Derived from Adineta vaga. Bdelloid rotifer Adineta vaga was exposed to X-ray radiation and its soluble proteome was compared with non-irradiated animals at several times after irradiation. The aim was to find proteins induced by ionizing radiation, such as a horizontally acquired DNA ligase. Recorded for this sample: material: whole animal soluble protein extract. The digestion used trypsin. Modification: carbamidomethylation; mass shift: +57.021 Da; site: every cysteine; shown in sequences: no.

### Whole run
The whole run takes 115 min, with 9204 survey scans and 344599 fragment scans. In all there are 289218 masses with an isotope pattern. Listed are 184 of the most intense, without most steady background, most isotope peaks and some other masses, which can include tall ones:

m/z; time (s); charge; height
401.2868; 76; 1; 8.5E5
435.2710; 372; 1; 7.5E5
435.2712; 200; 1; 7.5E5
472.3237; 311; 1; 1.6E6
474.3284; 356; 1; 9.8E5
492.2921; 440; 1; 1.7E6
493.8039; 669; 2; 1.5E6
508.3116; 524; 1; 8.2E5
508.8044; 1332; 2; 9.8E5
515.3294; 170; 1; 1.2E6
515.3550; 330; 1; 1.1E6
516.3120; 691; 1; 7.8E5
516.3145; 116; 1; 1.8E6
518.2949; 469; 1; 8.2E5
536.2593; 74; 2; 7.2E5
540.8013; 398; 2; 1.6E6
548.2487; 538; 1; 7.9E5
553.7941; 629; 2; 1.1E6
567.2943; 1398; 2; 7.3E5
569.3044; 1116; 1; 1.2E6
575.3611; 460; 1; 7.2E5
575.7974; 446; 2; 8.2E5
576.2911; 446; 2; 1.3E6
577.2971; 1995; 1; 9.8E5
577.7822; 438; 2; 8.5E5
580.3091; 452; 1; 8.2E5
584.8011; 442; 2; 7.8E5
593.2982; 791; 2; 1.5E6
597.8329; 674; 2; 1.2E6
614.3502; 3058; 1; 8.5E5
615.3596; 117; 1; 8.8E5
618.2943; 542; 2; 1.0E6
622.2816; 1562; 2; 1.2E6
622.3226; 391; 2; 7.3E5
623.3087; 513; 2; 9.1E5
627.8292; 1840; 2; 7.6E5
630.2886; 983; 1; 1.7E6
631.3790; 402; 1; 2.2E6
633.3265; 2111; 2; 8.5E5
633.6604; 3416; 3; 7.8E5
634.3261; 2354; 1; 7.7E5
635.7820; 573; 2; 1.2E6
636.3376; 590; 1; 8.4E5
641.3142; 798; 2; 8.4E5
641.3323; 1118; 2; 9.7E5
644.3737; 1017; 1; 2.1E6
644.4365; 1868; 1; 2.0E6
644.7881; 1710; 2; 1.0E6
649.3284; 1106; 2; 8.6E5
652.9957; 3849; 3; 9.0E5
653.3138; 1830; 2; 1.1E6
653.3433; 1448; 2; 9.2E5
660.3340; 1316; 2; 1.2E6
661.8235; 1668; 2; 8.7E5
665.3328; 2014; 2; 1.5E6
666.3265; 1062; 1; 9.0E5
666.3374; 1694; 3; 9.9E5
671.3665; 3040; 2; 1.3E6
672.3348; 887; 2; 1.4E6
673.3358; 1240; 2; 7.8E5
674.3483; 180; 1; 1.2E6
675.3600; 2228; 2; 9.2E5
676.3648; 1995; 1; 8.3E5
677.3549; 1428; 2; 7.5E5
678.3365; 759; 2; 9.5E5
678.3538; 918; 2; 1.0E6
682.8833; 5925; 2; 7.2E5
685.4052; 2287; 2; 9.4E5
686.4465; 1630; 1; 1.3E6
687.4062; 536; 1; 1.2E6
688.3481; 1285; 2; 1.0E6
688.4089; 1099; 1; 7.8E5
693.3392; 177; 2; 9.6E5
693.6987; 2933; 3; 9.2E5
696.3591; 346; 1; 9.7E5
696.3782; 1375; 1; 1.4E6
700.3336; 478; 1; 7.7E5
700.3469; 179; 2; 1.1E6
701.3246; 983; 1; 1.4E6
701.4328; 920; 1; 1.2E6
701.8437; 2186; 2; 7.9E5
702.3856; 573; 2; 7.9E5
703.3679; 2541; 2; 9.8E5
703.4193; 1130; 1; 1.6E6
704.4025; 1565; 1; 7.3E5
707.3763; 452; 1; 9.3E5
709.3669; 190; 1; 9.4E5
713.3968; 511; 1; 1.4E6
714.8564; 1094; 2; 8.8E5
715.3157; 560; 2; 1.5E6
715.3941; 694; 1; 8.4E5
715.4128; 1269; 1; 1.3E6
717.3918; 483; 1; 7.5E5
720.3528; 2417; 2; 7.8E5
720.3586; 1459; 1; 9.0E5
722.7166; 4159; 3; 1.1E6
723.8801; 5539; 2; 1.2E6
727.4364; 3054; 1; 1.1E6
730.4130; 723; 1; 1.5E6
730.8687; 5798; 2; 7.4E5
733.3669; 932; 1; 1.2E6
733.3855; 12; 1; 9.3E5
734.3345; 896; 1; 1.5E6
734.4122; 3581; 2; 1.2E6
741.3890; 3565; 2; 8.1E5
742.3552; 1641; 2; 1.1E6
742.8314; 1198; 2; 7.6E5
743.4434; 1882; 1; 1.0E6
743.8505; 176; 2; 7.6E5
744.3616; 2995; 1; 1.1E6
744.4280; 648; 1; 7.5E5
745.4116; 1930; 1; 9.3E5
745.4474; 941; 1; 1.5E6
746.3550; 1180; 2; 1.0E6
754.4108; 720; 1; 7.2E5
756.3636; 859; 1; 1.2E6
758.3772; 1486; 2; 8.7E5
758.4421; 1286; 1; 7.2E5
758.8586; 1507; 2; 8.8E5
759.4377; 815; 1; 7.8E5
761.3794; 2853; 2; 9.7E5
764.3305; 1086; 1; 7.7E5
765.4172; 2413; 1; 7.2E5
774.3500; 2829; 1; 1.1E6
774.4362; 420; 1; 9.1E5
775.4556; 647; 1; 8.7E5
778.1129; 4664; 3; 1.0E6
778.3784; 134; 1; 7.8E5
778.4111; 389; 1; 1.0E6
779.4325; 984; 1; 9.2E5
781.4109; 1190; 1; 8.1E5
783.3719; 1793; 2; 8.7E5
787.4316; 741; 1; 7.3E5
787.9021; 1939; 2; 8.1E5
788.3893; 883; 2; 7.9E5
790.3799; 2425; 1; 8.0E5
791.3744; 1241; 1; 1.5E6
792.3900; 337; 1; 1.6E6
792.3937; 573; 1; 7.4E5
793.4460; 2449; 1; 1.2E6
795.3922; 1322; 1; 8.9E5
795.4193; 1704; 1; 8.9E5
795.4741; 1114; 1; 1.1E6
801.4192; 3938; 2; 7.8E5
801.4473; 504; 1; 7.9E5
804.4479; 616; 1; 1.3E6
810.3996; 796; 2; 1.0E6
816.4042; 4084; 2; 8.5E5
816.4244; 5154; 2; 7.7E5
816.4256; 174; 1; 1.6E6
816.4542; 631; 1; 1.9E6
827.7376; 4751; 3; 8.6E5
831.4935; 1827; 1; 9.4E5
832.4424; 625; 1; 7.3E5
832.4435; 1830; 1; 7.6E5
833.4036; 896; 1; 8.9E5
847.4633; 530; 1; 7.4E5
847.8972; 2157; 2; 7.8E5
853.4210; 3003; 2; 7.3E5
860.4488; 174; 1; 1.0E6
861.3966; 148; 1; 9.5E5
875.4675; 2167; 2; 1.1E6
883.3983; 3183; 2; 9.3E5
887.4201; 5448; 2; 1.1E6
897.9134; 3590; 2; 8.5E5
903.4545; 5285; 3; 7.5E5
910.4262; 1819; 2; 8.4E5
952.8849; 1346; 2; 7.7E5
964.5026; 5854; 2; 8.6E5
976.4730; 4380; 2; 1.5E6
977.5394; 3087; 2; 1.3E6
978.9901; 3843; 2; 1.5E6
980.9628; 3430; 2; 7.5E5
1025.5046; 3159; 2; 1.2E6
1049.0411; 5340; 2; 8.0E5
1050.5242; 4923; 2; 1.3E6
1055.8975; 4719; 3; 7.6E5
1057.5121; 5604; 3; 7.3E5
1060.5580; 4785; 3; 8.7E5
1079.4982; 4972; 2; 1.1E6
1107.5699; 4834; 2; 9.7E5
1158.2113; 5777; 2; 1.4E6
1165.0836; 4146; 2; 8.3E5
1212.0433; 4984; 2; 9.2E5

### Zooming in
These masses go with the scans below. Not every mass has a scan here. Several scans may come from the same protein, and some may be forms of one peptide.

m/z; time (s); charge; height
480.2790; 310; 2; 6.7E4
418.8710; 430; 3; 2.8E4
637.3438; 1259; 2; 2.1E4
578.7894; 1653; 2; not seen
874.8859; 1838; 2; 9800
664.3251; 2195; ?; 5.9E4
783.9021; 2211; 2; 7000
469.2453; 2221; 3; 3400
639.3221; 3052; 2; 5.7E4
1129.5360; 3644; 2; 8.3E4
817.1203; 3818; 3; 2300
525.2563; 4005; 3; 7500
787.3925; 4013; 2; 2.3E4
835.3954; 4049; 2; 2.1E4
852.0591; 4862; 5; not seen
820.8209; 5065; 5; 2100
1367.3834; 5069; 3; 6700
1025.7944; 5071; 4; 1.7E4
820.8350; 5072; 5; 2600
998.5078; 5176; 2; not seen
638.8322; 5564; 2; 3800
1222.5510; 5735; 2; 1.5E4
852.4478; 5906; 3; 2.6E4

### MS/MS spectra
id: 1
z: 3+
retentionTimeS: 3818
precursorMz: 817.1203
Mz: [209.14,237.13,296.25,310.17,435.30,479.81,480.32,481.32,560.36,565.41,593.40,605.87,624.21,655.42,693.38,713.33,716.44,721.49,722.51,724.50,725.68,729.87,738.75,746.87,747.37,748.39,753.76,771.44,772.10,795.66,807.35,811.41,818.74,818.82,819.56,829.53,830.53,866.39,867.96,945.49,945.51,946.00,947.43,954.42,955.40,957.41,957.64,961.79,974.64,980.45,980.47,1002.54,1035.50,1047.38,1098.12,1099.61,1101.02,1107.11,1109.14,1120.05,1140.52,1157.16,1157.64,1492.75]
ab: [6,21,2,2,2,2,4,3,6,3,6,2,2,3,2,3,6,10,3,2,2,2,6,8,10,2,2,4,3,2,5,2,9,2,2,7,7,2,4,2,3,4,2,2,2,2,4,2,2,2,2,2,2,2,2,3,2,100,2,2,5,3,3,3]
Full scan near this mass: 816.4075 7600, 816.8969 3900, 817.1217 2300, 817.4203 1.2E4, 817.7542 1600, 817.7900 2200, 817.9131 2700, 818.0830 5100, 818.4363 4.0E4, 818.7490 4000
Fragment matches:
* 209.14 = a(2)
* 237.13 = b(2)
* 480.32 = internal PILGV
* 560.36 = b(5)
* 655.42 = b(13) 2+
* 716.44 = b(7)
* 746.87 = y(14) 2+
* 747.37 = y(14) 2+ isotope
* 771.44 = y(22) 3+
* 829.53 = b(8)
* 830.53 = b(8) isotope
* 945.51 = y(18) 2+
* 946.00 = y(18) 2+ isotope
* 954.42 = y(8)
* 957.64 = b(9)
* 1098.12 = y(21)-H2O 2+
* 1107.11 = y(21) 2+
* 1140.52 = y(10)
* 1492.75 = y(14)
Rank 1: HVPILGVLKPGVVSVYENEGNTK, probability 90%

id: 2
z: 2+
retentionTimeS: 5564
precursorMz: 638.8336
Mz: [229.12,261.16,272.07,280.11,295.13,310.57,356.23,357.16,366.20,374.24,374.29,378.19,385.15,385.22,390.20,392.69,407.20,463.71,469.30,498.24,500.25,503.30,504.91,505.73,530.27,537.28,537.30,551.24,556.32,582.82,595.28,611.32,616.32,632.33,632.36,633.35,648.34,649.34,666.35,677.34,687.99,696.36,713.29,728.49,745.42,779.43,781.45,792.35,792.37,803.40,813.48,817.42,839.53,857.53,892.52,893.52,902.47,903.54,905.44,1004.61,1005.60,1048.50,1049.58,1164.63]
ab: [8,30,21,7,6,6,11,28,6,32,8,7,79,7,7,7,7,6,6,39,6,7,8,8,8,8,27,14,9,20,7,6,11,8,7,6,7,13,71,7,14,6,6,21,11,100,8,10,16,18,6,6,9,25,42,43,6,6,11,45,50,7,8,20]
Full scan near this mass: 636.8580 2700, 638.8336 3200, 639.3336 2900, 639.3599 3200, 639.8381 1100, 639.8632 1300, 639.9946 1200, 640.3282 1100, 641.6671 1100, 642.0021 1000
Fragment matches:
* 261.16 = y(2)
* 272.07 = b(2)
* 374.24 = y(3)
* 385.15 = b(3)
* 469.30 = internal ILLE
* 498.24 = b(4)
* 503.30 = y(8) 2+
* 537.30 = y(4)
* 611.32 = b(5)
* 648.34 = y(5)-H2O
* 666.35 = y(5)
* 779.43 = y(6)
* 892.52 = y(7)
* 893.52 = y(7) isotope
* 1005.60 = y(8)
Rank 1: CQ[-17.0265]ILLEYLNK, probability 90%

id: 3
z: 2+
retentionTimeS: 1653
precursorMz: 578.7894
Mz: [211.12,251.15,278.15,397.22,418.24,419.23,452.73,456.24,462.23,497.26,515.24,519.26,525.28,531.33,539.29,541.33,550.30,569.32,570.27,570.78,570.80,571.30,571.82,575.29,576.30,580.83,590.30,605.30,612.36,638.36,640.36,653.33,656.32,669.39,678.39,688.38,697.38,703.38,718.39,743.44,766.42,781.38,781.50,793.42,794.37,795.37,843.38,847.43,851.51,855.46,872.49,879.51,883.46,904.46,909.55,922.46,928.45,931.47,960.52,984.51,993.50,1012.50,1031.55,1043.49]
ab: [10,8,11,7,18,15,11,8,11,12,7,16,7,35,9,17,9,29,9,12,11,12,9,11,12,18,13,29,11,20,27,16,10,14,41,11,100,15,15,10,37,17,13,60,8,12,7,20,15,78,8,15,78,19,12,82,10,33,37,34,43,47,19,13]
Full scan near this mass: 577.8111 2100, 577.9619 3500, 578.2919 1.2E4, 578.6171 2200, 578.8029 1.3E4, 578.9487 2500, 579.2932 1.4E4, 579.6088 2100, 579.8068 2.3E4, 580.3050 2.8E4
Fragment matches:
* 397.22 = y(6) 2+
* 418.24 = y(3)
* 452.73 = y(7)-H2O 2+
* 531.33 = y(4)
* 570.27 = parent-NH3 2+
* 678.39 = y(5)
* 793.42 = y(6)
* 904.46 = y(7)-H2O
* 922.46 = y(7)
Rank 1: FSEDFIDRK, probability 99%

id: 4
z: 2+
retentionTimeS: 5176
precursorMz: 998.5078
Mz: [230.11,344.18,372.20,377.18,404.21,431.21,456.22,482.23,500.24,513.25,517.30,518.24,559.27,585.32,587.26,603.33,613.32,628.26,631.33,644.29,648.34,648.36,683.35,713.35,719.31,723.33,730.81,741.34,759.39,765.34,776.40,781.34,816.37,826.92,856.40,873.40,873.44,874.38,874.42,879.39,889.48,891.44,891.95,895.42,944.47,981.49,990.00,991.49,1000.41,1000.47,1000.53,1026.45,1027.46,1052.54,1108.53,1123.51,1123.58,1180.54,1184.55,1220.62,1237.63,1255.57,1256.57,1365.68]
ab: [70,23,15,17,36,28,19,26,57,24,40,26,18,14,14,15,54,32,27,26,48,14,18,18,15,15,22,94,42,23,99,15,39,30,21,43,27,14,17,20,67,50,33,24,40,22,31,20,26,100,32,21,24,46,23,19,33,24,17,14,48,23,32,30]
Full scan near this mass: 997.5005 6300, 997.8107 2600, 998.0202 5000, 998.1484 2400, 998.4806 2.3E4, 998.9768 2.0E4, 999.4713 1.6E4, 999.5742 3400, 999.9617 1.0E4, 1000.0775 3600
Fragment matches:
* 344.18 = b(3)
* 404.21 = y(4)
* 431.21 = b(4)
* 500.24 = b(5)-H2O
* 517.30 = y(5)
* 518.24 = b(5)
* 603.33 = a(6)
* 613.32 = b(6)-H2O
* 631.33 = b(6)
* 648.34 = y(6)
* 683.35 = y(12) 2+
* 759.39 = b(7)
* 776.40 = y(7)
* 826.92 = y(15) 2+
* 856.40 = b(8)-NH3
* 873.44 = b(8)
* 889.48 = y(8)
* 891.44 = y(16) 2+
* 944.47 = b(9)
* 990.00 = parent-NH3 2+
* 1052.54 = y(9)
* 1123.58 = y(10)
* 1220.62 = b(11)
* 1237.63 = y(11)
* 1365.68 = y(12)
Rank 1: TIESSIQNAYLQMIDAAK, probability 95%

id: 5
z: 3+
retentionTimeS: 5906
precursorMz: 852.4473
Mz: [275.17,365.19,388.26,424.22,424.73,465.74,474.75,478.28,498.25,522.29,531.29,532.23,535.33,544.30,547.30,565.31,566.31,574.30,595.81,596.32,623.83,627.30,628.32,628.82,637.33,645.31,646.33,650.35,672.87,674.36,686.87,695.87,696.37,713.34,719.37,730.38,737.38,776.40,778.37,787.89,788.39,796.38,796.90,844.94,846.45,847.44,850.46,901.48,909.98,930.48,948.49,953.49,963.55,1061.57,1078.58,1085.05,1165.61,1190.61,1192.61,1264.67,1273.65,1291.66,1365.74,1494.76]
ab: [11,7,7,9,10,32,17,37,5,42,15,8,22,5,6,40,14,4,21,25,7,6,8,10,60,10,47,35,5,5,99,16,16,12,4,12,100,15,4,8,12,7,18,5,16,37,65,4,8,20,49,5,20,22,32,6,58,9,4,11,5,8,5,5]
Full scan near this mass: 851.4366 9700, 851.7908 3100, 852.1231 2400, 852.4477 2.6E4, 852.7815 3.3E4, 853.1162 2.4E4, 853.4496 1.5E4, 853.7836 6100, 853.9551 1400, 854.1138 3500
Fragment matches:
* 275.17 = y(2)
* 388.26 = y(3)
* 465.74 = b(8)-H2O 2+
* 474.75 = b(8) 2+
* 522.29 = b(9)-H2O 2+
* 531.29 = b(9) 2+
* 595.81 = b(10) 2+
* 596.32 = b(10) 2+ isotope
* 674.36 = y(12)-H2O 2+
* 787.89 = b(14)-H2O 2+
* 788.39 = b(14)-NH3 2+
* 796.90 = b(14) 2+
* 846.45 = parent-H2O 3+
* 930.48 = b(8)-H2O
* 948.49 = b(8)
* 963.55 = y(8)
* 1061.57 = b(9)
* 1085.05 = y(18)-H2O 2+
* 1190.61 = b(10)
* 1365.74 = y(12)
* 1494.76 = y(13)
Rank 1: TGPLWQHKLEIDSSNGKYILQK, probability 85%; TGPLWQHKLEISDSNGKYILQK, probability 5%
The peaks leave doubt about the order of one residue pair.

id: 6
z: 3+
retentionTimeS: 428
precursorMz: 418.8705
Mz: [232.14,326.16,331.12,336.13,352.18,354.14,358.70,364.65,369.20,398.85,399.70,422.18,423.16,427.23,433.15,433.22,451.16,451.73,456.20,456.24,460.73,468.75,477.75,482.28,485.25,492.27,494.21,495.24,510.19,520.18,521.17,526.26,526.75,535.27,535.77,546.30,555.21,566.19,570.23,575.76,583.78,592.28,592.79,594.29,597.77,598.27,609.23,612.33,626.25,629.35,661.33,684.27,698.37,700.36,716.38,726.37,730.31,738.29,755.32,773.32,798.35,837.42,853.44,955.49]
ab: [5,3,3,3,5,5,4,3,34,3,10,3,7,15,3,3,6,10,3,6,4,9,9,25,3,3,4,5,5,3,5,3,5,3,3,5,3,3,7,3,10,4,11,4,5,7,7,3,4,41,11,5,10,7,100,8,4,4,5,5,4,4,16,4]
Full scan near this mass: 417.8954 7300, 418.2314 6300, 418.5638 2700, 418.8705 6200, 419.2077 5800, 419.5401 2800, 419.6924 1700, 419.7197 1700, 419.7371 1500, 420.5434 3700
Fragment matches: nothing assigned
Rank 1: unknown

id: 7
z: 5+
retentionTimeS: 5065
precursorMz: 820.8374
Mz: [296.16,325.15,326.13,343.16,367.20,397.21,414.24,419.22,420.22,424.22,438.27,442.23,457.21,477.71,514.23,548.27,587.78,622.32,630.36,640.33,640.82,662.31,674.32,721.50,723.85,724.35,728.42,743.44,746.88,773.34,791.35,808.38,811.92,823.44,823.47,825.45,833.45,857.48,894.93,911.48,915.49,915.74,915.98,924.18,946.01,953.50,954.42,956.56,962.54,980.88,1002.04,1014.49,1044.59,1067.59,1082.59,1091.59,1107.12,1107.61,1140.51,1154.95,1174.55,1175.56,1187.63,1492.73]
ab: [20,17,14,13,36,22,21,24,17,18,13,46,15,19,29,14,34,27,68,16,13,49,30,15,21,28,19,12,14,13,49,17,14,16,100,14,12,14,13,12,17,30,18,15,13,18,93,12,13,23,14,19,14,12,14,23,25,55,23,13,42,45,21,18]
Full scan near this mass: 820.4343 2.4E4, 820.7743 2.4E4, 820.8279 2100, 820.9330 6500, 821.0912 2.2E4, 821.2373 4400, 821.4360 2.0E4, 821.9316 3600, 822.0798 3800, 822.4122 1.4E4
Against scan 1, the neutral mass is about 1650.81 Da heavier. Shared peaks include that scan's y(8), y(10), y(14), y(14) 2+ and y(21) 2+.
Fragment matches:
* 325.15 = b(3)-H2O
* 326.13 = b(3)-NH3
* 343.16 = b(3)
* 419.22 = y(4)
* 424.22 = b(4)-H2O
* 442.23 = b(4)
* 477.71 = y(8) 2+
* 548.27 = y(5)
* 622.32 = b(6)-H2O
* 640.33 = b(6)
* 662.31 = y(6)
* 746.88 = y(14) 2+
* 773.34 = y(7)-H2O
* 791.35 = y(7)
* 894.93 = b(17) 2+
* 924.18 = y(26) 3+
* 954.42 = y(8)
* 980.88 = y(28) 3+
* 1002.04 = y(19) 2+
* 1107.12 = y(21) 2+
* 1107.61 = y(21) 2+ isotope
* 1140.51 = y(10)
* 1492.73 = y(14)
Rank 1: QVDVPTMSGNMGILAHHVPILGVLKPGVVSVYENEGNTK, probability 90%

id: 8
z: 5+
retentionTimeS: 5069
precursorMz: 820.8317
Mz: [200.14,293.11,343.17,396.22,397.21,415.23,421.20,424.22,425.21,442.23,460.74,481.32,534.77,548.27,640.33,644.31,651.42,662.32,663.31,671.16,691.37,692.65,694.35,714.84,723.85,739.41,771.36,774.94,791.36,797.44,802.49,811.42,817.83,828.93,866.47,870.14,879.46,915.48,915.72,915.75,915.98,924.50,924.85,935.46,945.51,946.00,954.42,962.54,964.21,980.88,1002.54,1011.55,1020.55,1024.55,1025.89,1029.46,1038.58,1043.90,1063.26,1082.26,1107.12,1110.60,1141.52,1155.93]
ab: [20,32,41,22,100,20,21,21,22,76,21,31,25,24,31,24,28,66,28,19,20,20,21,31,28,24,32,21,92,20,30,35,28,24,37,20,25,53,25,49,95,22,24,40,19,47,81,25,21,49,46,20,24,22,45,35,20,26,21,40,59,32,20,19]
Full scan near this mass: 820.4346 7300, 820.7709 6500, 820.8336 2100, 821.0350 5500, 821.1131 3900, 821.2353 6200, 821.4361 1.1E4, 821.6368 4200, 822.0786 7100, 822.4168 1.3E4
Same precursor as scan 7 and at about the same time. Recurring here: that scan's b(4), b(6), y(5), y(6), y(7), y(8), y(21) 2+ and y(28) 3+.
Fragment matches:
* 200.14 = a(2)
* 343.17 = b(3)
* 424.22 = b(4)-H2O
* 425.21 = b(4)-NH3
* 442.23 = b(4)
* 548.27 = y(5)
* 640.33 = b(6)
* 644.31 = y(6)-H2O
* 662.32 = y(6)
* 771.36 = b(7)
* 791.36 = y(7)
* 870.14 = b(25) 3+
* 935.46 = b(18)-H2O 2+
* 945.51 = y(18) 2+
* 954.42 = y(8)
* 980.88 = y(28) 3+
* 1024.55 = y(29) 3+
* 1029.46 = b(10)
* 1107.12 = y(21) 2+
* 1110.60 = y(32) 3+
Rank 1: QVDVPTMSGNMGILAHHVPILGVLKPGVVSVYENEGNTK, probability 90%

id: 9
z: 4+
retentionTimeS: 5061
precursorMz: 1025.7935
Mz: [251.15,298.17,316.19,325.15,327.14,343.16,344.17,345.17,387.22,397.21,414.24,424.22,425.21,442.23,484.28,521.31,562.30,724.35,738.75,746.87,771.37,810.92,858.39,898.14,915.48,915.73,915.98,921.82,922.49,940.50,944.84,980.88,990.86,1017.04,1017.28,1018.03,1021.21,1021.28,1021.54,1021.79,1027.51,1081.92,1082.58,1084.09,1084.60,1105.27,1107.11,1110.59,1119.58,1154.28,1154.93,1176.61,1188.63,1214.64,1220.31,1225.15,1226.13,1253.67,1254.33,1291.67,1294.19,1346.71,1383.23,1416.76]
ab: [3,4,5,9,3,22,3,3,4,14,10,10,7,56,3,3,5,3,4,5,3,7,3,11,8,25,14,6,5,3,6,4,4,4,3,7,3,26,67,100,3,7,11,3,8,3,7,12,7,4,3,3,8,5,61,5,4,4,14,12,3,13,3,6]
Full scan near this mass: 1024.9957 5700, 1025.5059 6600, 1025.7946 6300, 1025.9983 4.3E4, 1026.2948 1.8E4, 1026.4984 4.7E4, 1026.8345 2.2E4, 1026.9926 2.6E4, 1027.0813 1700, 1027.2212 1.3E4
The same neutral mass as scan 7, in a different charge state and at about the same time. The peaks in common include scan 7's b(3), b(4), y(14) 2+, y(21) 2+ and y(28) 3+.
Fragment matches:
* 298.17 = internal VPT
* 325.15 = b(3)-H2O
* 343.16 = b(3)
* 414.24 = a(4)
* 424.22 = b(4)-H2O
* 425.21 = b(4)-NH3
* 442.23 = b(4)
* 746.87 = y(14) 2+
* 771.37 = b(7)
* 810.92 = y(15) 2+
* 858.39 = b(8)
* 980.88 = y(28) 3+
* 1021.28 = parent-H2O 4+
* 1021.54 = parent-NH3 4+
* 1021.79 = parent-NH3 4+ isotope
* 1107.11 = y(21) 2+
* 1110.59 = y(32) 3+
* 1154.28 = y(33) 3+
* 1220.31 = y(35) 3+
* 1225.15 = y(23) 2+
* 1291.67 = y(37) 3+
Rank 1: QVDVPTMSGNMGILAHHVPILGVLKPGVVSVYENEGNTK, probability 90%

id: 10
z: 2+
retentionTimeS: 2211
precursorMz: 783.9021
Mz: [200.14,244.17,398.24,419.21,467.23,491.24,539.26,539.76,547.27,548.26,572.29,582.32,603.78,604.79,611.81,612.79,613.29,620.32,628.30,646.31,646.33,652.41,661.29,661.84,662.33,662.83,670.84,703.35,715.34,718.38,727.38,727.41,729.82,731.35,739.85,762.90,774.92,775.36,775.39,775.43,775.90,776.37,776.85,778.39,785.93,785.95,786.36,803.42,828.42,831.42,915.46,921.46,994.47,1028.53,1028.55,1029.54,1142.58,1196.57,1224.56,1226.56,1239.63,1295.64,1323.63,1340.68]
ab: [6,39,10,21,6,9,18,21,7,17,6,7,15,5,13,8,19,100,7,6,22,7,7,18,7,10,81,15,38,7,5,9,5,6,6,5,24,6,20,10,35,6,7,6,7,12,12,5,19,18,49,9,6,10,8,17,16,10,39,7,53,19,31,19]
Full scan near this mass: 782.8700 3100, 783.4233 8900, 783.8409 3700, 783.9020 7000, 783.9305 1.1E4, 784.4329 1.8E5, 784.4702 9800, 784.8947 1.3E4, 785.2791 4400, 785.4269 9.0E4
Fragment matches:
* 244.17 = y(2)
* 419.21 = b(3)
* 539.26 = b(9)-H2O 2+
* 539.76 = b(9)-NH3 2+
* 547.27 = b(4)
* 548.26 = b(9) 2+
* 603.78 = b(10)-H2O 2+
* 612.79 = b(10) 2+
* 646.33 = b(5)
* 662.33 = b(11) 2+
* 662.83 = b(11) 2+ isotope
* 703.35 = b(6)
* 718.38 = y(6)-H2O
* 775.39 = parent-NH3 2+
* 803.42 = a(7)
* 831.42 = b(7)
* 921.46 = y(8)
* 994.47 = b(8)
* 1196.57 = a(10)
* 1224.56 = b(10)
* 1295.64 = a(11)
* 1323.63 = b(11)
Rank 1: RFDQVGQYTEVPK, probability 99%

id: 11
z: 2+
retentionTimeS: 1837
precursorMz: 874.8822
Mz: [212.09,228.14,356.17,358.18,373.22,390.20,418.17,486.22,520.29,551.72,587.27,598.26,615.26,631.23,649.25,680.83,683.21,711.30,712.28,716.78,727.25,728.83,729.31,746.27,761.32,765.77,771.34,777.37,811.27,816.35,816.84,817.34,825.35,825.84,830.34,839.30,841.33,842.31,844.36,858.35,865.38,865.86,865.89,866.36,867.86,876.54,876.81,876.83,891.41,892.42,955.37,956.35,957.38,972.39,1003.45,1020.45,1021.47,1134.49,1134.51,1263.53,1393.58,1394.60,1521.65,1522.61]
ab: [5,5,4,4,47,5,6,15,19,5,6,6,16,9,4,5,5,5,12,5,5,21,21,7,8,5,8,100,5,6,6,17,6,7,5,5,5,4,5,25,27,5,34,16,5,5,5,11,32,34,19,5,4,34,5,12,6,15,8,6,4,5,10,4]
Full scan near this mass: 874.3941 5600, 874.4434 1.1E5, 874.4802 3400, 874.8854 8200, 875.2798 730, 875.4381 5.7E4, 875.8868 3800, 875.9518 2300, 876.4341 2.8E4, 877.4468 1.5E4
Fragment matches:
* 228.14 = b(2)
* 373.22 = y(3)
* 486.22 = b(4)
* 520.29 = y(4)
* 587.27 = a(5)
* 615.26 = b(5)
* 711.30 = b(6)-H2O
* 712.28 = b(6)-NH3
* 729.31 = b(6)
* 761.32 = y(12) 2+
* 777.37 = y(6)
* 816.35 = y(13)-H2O 2+
* 816.84 = y(13)-NH3 2+
* 825.35 = y(13) 2+
* 825.84 = y(13) 2+ isotope
* 841.33 = b(7)-NH3
* 858.35 = b(7)
* 865.86 = parent-H2O 2+
* 866.36 = parent-NH3 2+
* 891.41 = y(7)
* 892.42 = y(7) isotope
* 955.37 = b(8)-NH3
* 972.39 = b(8)
* 1003.45 = y(8)-NH3
* 1020.45 = y(8)
* 1134.49 = y(9)
* 1263.53 = y(10)
* 1521.65 = y(12)
Rank 1: VQEEENENPCFPTR, probability 99%

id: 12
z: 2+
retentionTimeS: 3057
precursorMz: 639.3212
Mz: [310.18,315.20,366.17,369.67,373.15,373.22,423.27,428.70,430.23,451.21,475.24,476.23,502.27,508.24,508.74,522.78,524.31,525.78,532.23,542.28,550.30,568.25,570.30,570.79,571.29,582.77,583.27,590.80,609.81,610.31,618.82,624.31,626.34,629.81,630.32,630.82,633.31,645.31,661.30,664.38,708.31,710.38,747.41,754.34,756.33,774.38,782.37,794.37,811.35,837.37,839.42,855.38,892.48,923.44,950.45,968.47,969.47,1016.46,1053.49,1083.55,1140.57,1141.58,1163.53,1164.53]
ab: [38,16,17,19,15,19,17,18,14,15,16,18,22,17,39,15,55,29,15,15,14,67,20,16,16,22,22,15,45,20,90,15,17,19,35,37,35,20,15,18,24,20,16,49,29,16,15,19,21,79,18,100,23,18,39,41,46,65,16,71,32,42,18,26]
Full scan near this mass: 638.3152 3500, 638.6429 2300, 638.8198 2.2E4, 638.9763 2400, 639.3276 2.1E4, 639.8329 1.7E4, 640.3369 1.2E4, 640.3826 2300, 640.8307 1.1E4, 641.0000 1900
Fragment matches:
* 310.18 = y(2)
* 423.27 = y(3)
* 524.31 = y(4)
* 542.28 = y(8) 2+
* 568.25 = b(5)
* 570.79 = y(9) 2+
* 630.32 = parent-H2O 2+
* 630.82 = parent-NH3 2+
* 710.38 = y(5)
* 754.34 = b(6)
* 774.38 = internal PFEWTI
* 837.37 = b(7)-H2O
* 839.42 = y(6)
* 855.38 = b(7)
* 950.45 = b(8)-H2O
* 968.47 = b(8)
* 969.47 = y(7)-NH3
* 1083.55 = y(8)
* 1140.57 = y(9)
* 1141.58 = y(9) isotope
Rank 1: HGPFEWTIYK, probability 99%

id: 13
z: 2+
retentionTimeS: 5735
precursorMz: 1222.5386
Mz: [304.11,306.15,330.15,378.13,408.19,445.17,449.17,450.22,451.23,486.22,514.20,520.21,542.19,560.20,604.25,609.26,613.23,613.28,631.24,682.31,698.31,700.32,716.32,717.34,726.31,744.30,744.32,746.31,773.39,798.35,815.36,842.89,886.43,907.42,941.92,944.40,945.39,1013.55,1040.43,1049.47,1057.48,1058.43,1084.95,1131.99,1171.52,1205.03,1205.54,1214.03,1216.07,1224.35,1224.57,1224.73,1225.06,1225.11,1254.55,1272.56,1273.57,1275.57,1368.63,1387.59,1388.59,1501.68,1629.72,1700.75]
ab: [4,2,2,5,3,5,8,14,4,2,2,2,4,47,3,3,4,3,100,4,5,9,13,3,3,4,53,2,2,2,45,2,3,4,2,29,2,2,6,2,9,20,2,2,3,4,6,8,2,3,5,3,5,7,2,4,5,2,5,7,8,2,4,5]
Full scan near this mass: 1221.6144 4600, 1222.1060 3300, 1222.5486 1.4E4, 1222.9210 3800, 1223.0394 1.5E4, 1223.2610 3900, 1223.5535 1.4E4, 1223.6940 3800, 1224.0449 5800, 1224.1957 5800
Fragment matches: nothing assigned
Rank 1: no reliable match

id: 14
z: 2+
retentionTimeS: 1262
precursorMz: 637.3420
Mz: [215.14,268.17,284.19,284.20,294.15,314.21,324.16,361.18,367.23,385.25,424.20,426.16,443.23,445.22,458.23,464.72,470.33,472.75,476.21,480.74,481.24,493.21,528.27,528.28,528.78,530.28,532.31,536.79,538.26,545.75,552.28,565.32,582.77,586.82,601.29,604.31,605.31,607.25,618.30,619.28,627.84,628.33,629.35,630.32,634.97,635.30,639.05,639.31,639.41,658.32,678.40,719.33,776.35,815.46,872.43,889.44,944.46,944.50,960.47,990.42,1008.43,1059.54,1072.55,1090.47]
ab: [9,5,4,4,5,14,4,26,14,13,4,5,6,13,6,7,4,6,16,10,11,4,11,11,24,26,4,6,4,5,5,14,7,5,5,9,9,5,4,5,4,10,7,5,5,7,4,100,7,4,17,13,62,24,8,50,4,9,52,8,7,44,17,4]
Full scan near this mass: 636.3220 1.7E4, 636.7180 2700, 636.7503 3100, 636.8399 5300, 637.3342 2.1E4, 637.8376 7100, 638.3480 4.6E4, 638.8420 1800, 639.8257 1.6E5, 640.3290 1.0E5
Fragment matches:
* 215.14 = b(2)
* 284.20 = internal IVA
* 314.21 = b(3)
* 361.18 = y(3)
* 367.23 = b(4)-H2O
* 385.25 = b(4)
* 445.22 = y(8) 2+
* 476.21 = y(4)
* 480.74 = y(9) 2+
* 481.24 = y(9) 2+ isotope
* 530.28 = y(10) 2+
* 586.82 = y(11) 2+
* 604.31 = y(5)
* 628.33 = parent-H2O 2+
* 719.33 = y(6)
* 776.35 = y(7)
* 889.44 = y(8)
* 960.47 = y(9)
* 1059.54 = y(10)
Rank 1: TIVAIGDKDGER, probability 99%

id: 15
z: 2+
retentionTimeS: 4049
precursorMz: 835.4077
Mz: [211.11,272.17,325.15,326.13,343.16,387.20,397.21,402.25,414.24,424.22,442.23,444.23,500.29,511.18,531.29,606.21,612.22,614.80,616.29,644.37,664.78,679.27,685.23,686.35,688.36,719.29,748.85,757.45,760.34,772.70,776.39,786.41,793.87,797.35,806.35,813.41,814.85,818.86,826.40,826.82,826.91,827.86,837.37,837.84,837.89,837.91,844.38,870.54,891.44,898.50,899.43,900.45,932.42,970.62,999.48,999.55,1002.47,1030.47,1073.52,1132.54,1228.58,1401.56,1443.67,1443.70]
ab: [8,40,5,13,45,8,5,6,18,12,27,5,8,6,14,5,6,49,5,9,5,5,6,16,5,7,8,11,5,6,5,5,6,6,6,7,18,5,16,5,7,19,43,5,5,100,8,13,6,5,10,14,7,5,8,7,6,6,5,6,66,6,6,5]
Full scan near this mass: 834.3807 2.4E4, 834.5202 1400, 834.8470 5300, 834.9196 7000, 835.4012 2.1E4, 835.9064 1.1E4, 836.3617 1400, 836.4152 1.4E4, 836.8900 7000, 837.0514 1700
Fragment matches:
* 211.11 = b(2)-NH3
* 325.15 = b(3)-H2O
* 326.13 = b(3)-NH3
* 343.16 = b(3)
* 414.24 = a(4)
* 424.22 = b(4)-H2O
* 442.23 = b(4)
* 614.80 = y(12) 2+
* 826.40 = parent-H2O 2+
* 899.43 = y(9)
* 1030.47 = y(10)
* 1228.58 = y(12)
* 1443.70 = b(14)
Rank 1: QVDVPTMSGNMGILAH, probability 80%

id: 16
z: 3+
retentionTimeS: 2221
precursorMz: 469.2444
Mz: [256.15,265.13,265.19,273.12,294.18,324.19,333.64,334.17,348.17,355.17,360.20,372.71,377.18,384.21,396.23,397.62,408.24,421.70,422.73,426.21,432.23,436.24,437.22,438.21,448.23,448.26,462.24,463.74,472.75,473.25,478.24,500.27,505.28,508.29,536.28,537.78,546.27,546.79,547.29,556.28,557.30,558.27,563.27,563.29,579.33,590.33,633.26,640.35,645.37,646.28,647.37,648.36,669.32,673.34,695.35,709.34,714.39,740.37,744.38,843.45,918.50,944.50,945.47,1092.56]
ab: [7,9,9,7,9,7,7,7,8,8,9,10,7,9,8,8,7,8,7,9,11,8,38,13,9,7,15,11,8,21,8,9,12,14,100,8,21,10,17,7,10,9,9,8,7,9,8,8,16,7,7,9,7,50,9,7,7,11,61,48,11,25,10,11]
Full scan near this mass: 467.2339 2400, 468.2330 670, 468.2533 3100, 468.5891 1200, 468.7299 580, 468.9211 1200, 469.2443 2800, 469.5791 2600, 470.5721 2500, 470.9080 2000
Fragment matches:
* 273.12 = y(2)-NH3
* 437.22 = y(3)
* 462.24 = b(4)
* 463.74 = y(8)-H2O 2+
* 472.75 = y(8) 2+
* 536.28 = y(4)
* 537.78 = y(9)-NH3 2+
* 563.27 = b(5)
* 673.34 = y(5)
* 744.38 = y(6)
* 843.45 = y(7)
* 944.50 = y(8)
Rank 1: ADKFTVAHVFDR, probability 95%

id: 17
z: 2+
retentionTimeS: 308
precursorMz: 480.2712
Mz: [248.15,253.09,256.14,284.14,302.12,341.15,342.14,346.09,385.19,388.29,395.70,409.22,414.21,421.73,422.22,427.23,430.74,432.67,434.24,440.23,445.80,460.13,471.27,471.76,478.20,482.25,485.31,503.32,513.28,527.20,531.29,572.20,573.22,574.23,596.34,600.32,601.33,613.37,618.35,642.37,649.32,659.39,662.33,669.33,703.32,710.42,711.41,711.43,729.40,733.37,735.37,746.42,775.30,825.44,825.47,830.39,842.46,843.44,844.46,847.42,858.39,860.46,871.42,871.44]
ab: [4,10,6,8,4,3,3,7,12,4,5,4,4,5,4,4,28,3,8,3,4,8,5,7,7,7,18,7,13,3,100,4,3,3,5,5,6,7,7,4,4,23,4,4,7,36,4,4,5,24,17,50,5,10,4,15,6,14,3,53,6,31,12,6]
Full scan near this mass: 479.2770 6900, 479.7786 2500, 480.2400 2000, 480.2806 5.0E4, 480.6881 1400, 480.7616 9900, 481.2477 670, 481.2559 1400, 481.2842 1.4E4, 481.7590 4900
Fragment matches:
* 256.14 = internal PW-CO
* 284.14 = internal PW
* 385.19 = internal PWT
* 421.73 = y(7)-H2O 2+
* 422.22 = y(7)-NH3 2+
* 427.23 = internal NSKP
* 430.74 = y(7) 2+
* 434.24 = y(3)
* 471.76 = parent-NH3 2+
* 513.28 = y(4)-H2O
* 531.29 = y(4)
* 642.37 = y(5)-NH3
* 659.39 = y(5)
* 729.40 = y(6)-NH3
* 746.42 = y(6)
* 842.46 = y(7)-H2O
* 843.44 = y(7)-NH3
* 860.46 = y(7)
Rank 1: VNSKPWTK, probability 99%

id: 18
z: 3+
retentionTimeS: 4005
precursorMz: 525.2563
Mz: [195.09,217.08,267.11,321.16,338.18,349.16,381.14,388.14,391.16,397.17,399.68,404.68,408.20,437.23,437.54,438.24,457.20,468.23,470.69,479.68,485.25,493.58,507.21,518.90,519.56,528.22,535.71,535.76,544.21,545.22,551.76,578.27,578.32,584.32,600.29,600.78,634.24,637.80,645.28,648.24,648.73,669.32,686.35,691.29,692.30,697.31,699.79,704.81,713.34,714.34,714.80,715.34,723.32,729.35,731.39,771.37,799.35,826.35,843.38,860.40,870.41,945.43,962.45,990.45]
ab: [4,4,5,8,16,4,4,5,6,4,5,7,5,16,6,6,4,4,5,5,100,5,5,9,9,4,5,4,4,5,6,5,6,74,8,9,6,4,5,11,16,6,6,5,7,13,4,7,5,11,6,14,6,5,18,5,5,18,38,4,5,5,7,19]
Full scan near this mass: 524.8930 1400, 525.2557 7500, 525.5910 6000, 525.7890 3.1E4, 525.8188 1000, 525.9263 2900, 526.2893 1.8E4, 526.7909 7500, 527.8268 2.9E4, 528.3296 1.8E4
Fragment matches:
* 321.16 = y(2)-NH3
* 338.18 = y(2)
* 349.16 = b(5)-NH3 2+
* 437.23 = b(3)
* 468.23 = y(3)-NH3
* 485.25 = y(3)
* 584.32 = y(4)
* 600.29 = b(4)
* 637.80 = y(9) 2+
* 697.31 = b(5)-NH3
* 714.34 = b(5)
* 731.39 = y(5)
* 826.35 = b(6)-NH3
* 843.38 = b(6)
* 990.45 = b(7)
Rank 1: WLHYNEFVFYR, probability 99%

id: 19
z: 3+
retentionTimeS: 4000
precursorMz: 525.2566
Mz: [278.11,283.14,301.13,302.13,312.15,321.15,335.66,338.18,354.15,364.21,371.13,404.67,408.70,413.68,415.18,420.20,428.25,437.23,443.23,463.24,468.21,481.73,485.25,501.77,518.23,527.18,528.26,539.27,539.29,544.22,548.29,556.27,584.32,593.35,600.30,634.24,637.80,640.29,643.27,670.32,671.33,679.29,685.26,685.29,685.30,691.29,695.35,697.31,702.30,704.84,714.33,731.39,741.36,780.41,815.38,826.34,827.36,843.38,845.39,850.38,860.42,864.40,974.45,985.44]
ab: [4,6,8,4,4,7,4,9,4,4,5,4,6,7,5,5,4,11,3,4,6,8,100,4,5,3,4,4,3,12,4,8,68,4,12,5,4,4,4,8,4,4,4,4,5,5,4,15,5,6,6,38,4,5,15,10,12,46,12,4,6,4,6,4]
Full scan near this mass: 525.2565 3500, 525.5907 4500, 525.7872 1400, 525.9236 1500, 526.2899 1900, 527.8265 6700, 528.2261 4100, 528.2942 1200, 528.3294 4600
The same precursor as scan 18 and at about the same time. Shared peaks include that scan's b(4), b(5), b(6), y(2), y(3), y(4), y(5) and y(9) 2+.
Fragment matches:
* 278.11 = internal YN
* 321.15 = y(2)-NH3
* 338.18 = y(2)
* 413.68 = b(6)-NH3 2+
* 437.23 = b(3)
* 485.25 = y(3)
* 528.26 = internal LHYN
* 544.22 = internal HYNE
* 584.32 = y(4)
* 600.30 = b(4)
* 637.80 = y(9) 2+
* 697.31 = b(5)-NH3
* 714.33 = b(5)
* 731.39 = y(5)
* 815.38 = a(6)
* 826.34 = b(6)-NH3
* 843.38 = b(6)
Rank 1: WLHYNEFVFYR, probability 99%

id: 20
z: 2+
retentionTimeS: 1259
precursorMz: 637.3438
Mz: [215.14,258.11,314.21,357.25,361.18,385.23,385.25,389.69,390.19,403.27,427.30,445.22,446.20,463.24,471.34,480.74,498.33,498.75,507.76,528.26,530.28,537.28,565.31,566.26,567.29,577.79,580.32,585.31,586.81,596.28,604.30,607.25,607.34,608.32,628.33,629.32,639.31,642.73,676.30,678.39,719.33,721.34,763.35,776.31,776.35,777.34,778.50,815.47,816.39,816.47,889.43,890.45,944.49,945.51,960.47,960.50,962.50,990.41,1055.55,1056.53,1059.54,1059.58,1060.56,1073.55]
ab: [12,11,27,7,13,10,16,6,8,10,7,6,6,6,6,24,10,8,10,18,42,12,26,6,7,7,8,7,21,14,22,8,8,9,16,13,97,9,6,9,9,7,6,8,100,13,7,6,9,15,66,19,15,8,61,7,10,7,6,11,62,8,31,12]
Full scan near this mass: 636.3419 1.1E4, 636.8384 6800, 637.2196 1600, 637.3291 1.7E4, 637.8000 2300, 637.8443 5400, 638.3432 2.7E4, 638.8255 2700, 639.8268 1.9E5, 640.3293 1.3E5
The same precursor as scan 14 and at about the same time. Shared peaks include that scan's y(7), y(8), y(8) 2+, y(9), y(9) 2+, y(10), y(10) 2+ and y(11) 2+.
Fragment matches:
* 215.14 = b(2)
* 314.21 = b(3)
* 361.18 = y(3)
* 385.25 = b(4)
* 445.22 = y(8) 2+
* 480.74 = y(9) 2+
* 498.33 = b(5)
* 530.28 = y(10) 2+
* 586.81 = y(11) 2+
* 604.30 = y(5)
* 628.33 = parent-H2O 2+
* 719.33 = y(6)
* 776.35 = y(7)
* 889.43 = y(8)
* 960.47 = y(9)
* 1059.54 = y(10)
Rank 1: TIVAIGDKDGER, probability 99%

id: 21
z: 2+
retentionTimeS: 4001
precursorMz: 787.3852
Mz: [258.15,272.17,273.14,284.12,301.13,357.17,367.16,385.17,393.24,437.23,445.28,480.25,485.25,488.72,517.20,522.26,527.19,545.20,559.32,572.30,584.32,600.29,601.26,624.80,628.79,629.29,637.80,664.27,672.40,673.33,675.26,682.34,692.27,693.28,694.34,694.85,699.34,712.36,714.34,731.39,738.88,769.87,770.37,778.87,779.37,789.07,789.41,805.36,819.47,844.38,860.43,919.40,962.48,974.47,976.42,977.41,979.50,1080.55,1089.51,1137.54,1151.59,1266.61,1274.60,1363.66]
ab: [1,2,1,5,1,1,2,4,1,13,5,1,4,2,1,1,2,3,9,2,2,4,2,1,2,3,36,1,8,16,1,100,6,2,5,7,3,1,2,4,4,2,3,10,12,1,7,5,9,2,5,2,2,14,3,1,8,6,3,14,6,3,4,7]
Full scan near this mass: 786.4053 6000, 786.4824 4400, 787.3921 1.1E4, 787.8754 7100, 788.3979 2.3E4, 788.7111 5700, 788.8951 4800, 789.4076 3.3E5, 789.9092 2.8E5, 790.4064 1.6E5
Same neutral mass as scan 19, in a different charge state and at about the same time. Recurring here: scan 19's b(3), b(4), b(5), y(3), y(4), y(5) and y(9) 2+.
Fragment matches:
* 272.17 = a(2)
* 437.23 = b(3)
* 485.25 = y(3)
* 572.30 = a(4)
* 584.32 = y(4)
* 600.29 = b(4)
* 628.79 = y(9)-H2O 2+
* 629.29 = y(9)-NH3 2+
* 637.80 = y(9) 2+
* 694.34 = y(10) 2+
* 694.85 = y(10) 2+ isotope
* 714.34 = b(5)
* 731.39 = y(5)
* 778.87 = parent-NH3 2+
* 779.37 = parent-NH3 2+ isotope
* 860.43 = y(6)
* 974.47 = y(7)
* 1089.51 = b(8)
* 1137.54 = y(8)
* 1274.60 = y(9)
Rank 1: WLHYNEFVFYR, probability 99%

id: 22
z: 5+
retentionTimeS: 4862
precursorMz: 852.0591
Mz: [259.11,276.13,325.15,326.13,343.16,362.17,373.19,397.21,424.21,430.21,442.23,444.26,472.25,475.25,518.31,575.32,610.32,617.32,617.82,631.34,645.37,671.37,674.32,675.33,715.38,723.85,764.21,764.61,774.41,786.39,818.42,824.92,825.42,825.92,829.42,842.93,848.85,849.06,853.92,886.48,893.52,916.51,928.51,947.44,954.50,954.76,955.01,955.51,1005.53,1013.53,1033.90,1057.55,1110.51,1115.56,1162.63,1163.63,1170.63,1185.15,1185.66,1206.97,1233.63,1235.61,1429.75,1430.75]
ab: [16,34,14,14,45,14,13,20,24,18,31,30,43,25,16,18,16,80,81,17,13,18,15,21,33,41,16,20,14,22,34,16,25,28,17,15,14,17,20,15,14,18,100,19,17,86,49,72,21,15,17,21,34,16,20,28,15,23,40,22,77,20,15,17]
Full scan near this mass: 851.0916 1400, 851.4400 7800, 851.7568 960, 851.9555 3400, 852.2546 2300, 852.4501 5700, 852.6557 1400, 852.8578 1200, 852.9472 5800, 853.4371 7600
Relative to scan 7, the neutral mass is about 156.11 Da heavier. The peaks in common include scan 7's b(3) and b(4). Moved by the same mass, divided by the ion's charge: that scan's y(4) to 575.32 (y(5) here), y(6) to 818.42 (y(7) here), y(7) to 947.44 (y(8) here), y(8) to 1110.51 (y(9) here), y(14) 2+ to 824.92 (y(15) 2+ here).
Fragment matches:
* 325.15 = b(3)-H2O
* 326.13 = b(3)-NH3
* 343.16 = b(3)
* 424.21 = b(4)-H2O
* 442.23 = b(4)
* 518.31 = y(4)
* 575.32 = y(5)
* 818.42 = y(7)
* 824.92 = y(15) 2+
* 825.42 = y(15) 2+ isotope
* 825.92 = y(15) 2+ 2nd isotope
* 947.44 = y(8)
* 1110.51 = y(9)
* 1162.63 = y(33) 3+
* 1185.15 = y(22) 2+
* 1185.66 = y(22) 2+ isotope
Rank 1: QVDVPTMSGNMGILAHHVPILGVLKPGVVSVYENEGNTKR, probability 90%

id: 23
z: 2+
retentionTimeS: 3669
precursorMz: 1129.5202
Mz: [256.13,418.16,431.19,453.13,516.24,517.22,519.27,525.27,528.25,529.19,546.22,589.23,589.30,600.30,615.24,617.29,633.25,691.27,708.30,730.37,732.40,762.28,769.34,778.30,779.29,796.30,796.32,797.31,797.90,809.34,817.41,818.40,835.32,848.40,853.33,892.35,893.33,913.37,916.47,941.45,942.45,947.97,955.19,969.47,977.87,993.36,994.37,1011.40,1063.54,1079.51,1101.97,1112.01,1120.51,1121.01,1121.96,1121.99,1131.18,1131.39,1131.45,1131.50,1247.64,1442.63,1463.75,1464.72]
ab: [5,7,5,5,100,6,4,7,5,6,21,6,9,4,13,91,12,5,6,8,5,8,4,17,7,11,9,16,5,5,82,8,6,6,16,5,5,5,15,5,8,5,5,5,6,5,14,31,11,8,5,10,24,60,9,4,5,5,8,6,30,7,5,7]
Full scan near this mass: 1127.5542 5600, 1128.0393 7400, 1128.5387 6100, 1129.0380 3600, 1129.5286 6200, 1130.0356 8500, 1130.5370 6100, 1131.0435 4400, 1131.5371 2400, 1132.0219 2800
Fragment matches:
* 418.16 = b(4)
* 431.19 = internal TNQS
* 516.24 = y(4)
* 529.19 = b(5)-NH3
* 546.22 = b(5)
* 615.24 = b(6)-H2O
* 617.29 = y(5)
* 633.25 = b(6)
* 730.37 = y(6)
* 778.30 = b(7)-H2O
* 779.29 = b(7)-NH3
* 796.32 = b(7)
* 817.41 = y(7)
* 835.32 = b(8)-H2O
* 848.40 = y(16)-NH3 2+
* 853.33 = b(8)
* 892.35 = b(9)-H2O
* 893.33 = b(9)-NH3
* 969.47 = y(18)-NH3 2+
* 1120.51 = parent-H2O 2+
* 1121.01 = parent-NH3 2+
Rank 1: SDTNQSYGGSPSFISLTPDER, probability 90%

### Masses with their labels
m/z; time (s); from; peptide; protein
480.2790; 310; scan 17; VNSKPWTK; Uncharacterized protein (A0A815BV88)
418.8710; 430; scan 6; unknown; -
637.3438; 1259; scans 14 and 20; TIVAIGDKDGER; EGF-like domain-containing protein (A0A814P641)
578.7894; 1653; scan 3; FSEDFIDRK; a variant or close relative of Phospholipase (A0A814H1I6)
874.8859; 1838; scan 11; VQEEENENPCFPTR; Phospholipase (A0A814H1I6)
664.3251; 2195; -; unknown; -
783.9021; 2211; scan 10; RFDQVGQYTEVPK; Phospholipase (A0A814H1I6)
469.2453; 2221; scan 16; ADKFTVAHVFDR; Phospholipase (A0A814H1I6)
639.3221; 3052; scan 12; HGPFEWTIYK; Phospholipase (A0A814H1I6)
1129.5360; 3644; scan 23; SDTNQSYGGSPSFISLTPDER; EGF-like domain-containing protein (A0A814P641)
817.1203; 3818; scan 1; HVPILGVLKPGVVSVYENEGNTK; Uncharacterized protein (A0A815BV88)
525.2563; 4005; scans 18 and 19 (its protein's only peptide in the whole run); WLHYNEFVFYR; Uncharacterized protein (A0A815BJQ8) (rests on one peptide)
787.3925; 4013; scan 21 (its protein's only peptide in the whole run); WLHYNEFVFYR; Uncharacterized protein (A0A815BJQ8) (rests on one peptide)
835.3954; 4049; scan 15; QVDVPTMSGNMGILAH (uncertain); Uncharacterized protein (A0A815BV88), if the peptide is right
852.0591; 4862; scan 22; QVDVPTMSGNMGILAHHVPILGVLKPGVVSVYENEGNTKR; Uncharacterized protein (A0A815BV88)
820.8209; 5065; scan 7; QVDVPTMSGNMGILAHHVPILGVLKPGVVSVYENEGNTK; Uncharacterized protein (A0A815BV88)
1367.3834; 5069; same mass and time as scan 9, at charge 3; QVDVPTMSGNMGILAHHVPILGVLKPGVVSVYENEGNTK; Uncharacterized protein (A0A815BV88)
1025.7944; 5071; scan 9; QVDVPTMSGNMGILAHHVPILGVLKPGVVSVYENEGNTK; Uncharacterized protein (A0A815BV88)
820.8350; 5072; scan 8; QVDVPTMSGNMGILAHHVPILGVLKPGVVSVYENEGNTK; Uncharacterized protein (A0A815BV88)
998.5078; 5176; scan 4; TIESSIQNAYLQMIDAAK; Phospholipase (A0A814H1I6)
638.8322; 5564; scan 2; CQ[-17.0265]ILLEYLNK; Phospholipase (A0A814H1I6)
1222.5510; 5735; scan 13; unknown; -
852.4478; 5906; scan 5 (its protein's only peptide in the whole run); TGPLWQHKLEIDSSNGKYILQK; Uncharacterized protein (A0A818FX56) (rests on one peptide)

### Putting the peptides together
- Scans 1, 7, 8, 9, 17 and 22: 4 peptides of Uncharacterized protein (XAT740_LOCUS27534, A0A815BV88, Adineta ricciae). These scans cover residues 55-62 and 142-181 of its 185 residues. Scan 15 may belong here too.
- Scans 2, 3, 4, 10, 11, 12 and 16: 7 peptides of Phospholipase (EDS130_LOCUS15026, A0A814H1I6, Adineta ricciae) or of its close relatives.
- Scans 14, 20 and 23: 2 peptides of EGF-like domain-containing protein (EDS130_LOCUS20028, A0A814P641, Adineta ricciae). These scans cover residues 632-652 and 829-840 of its 852 residues.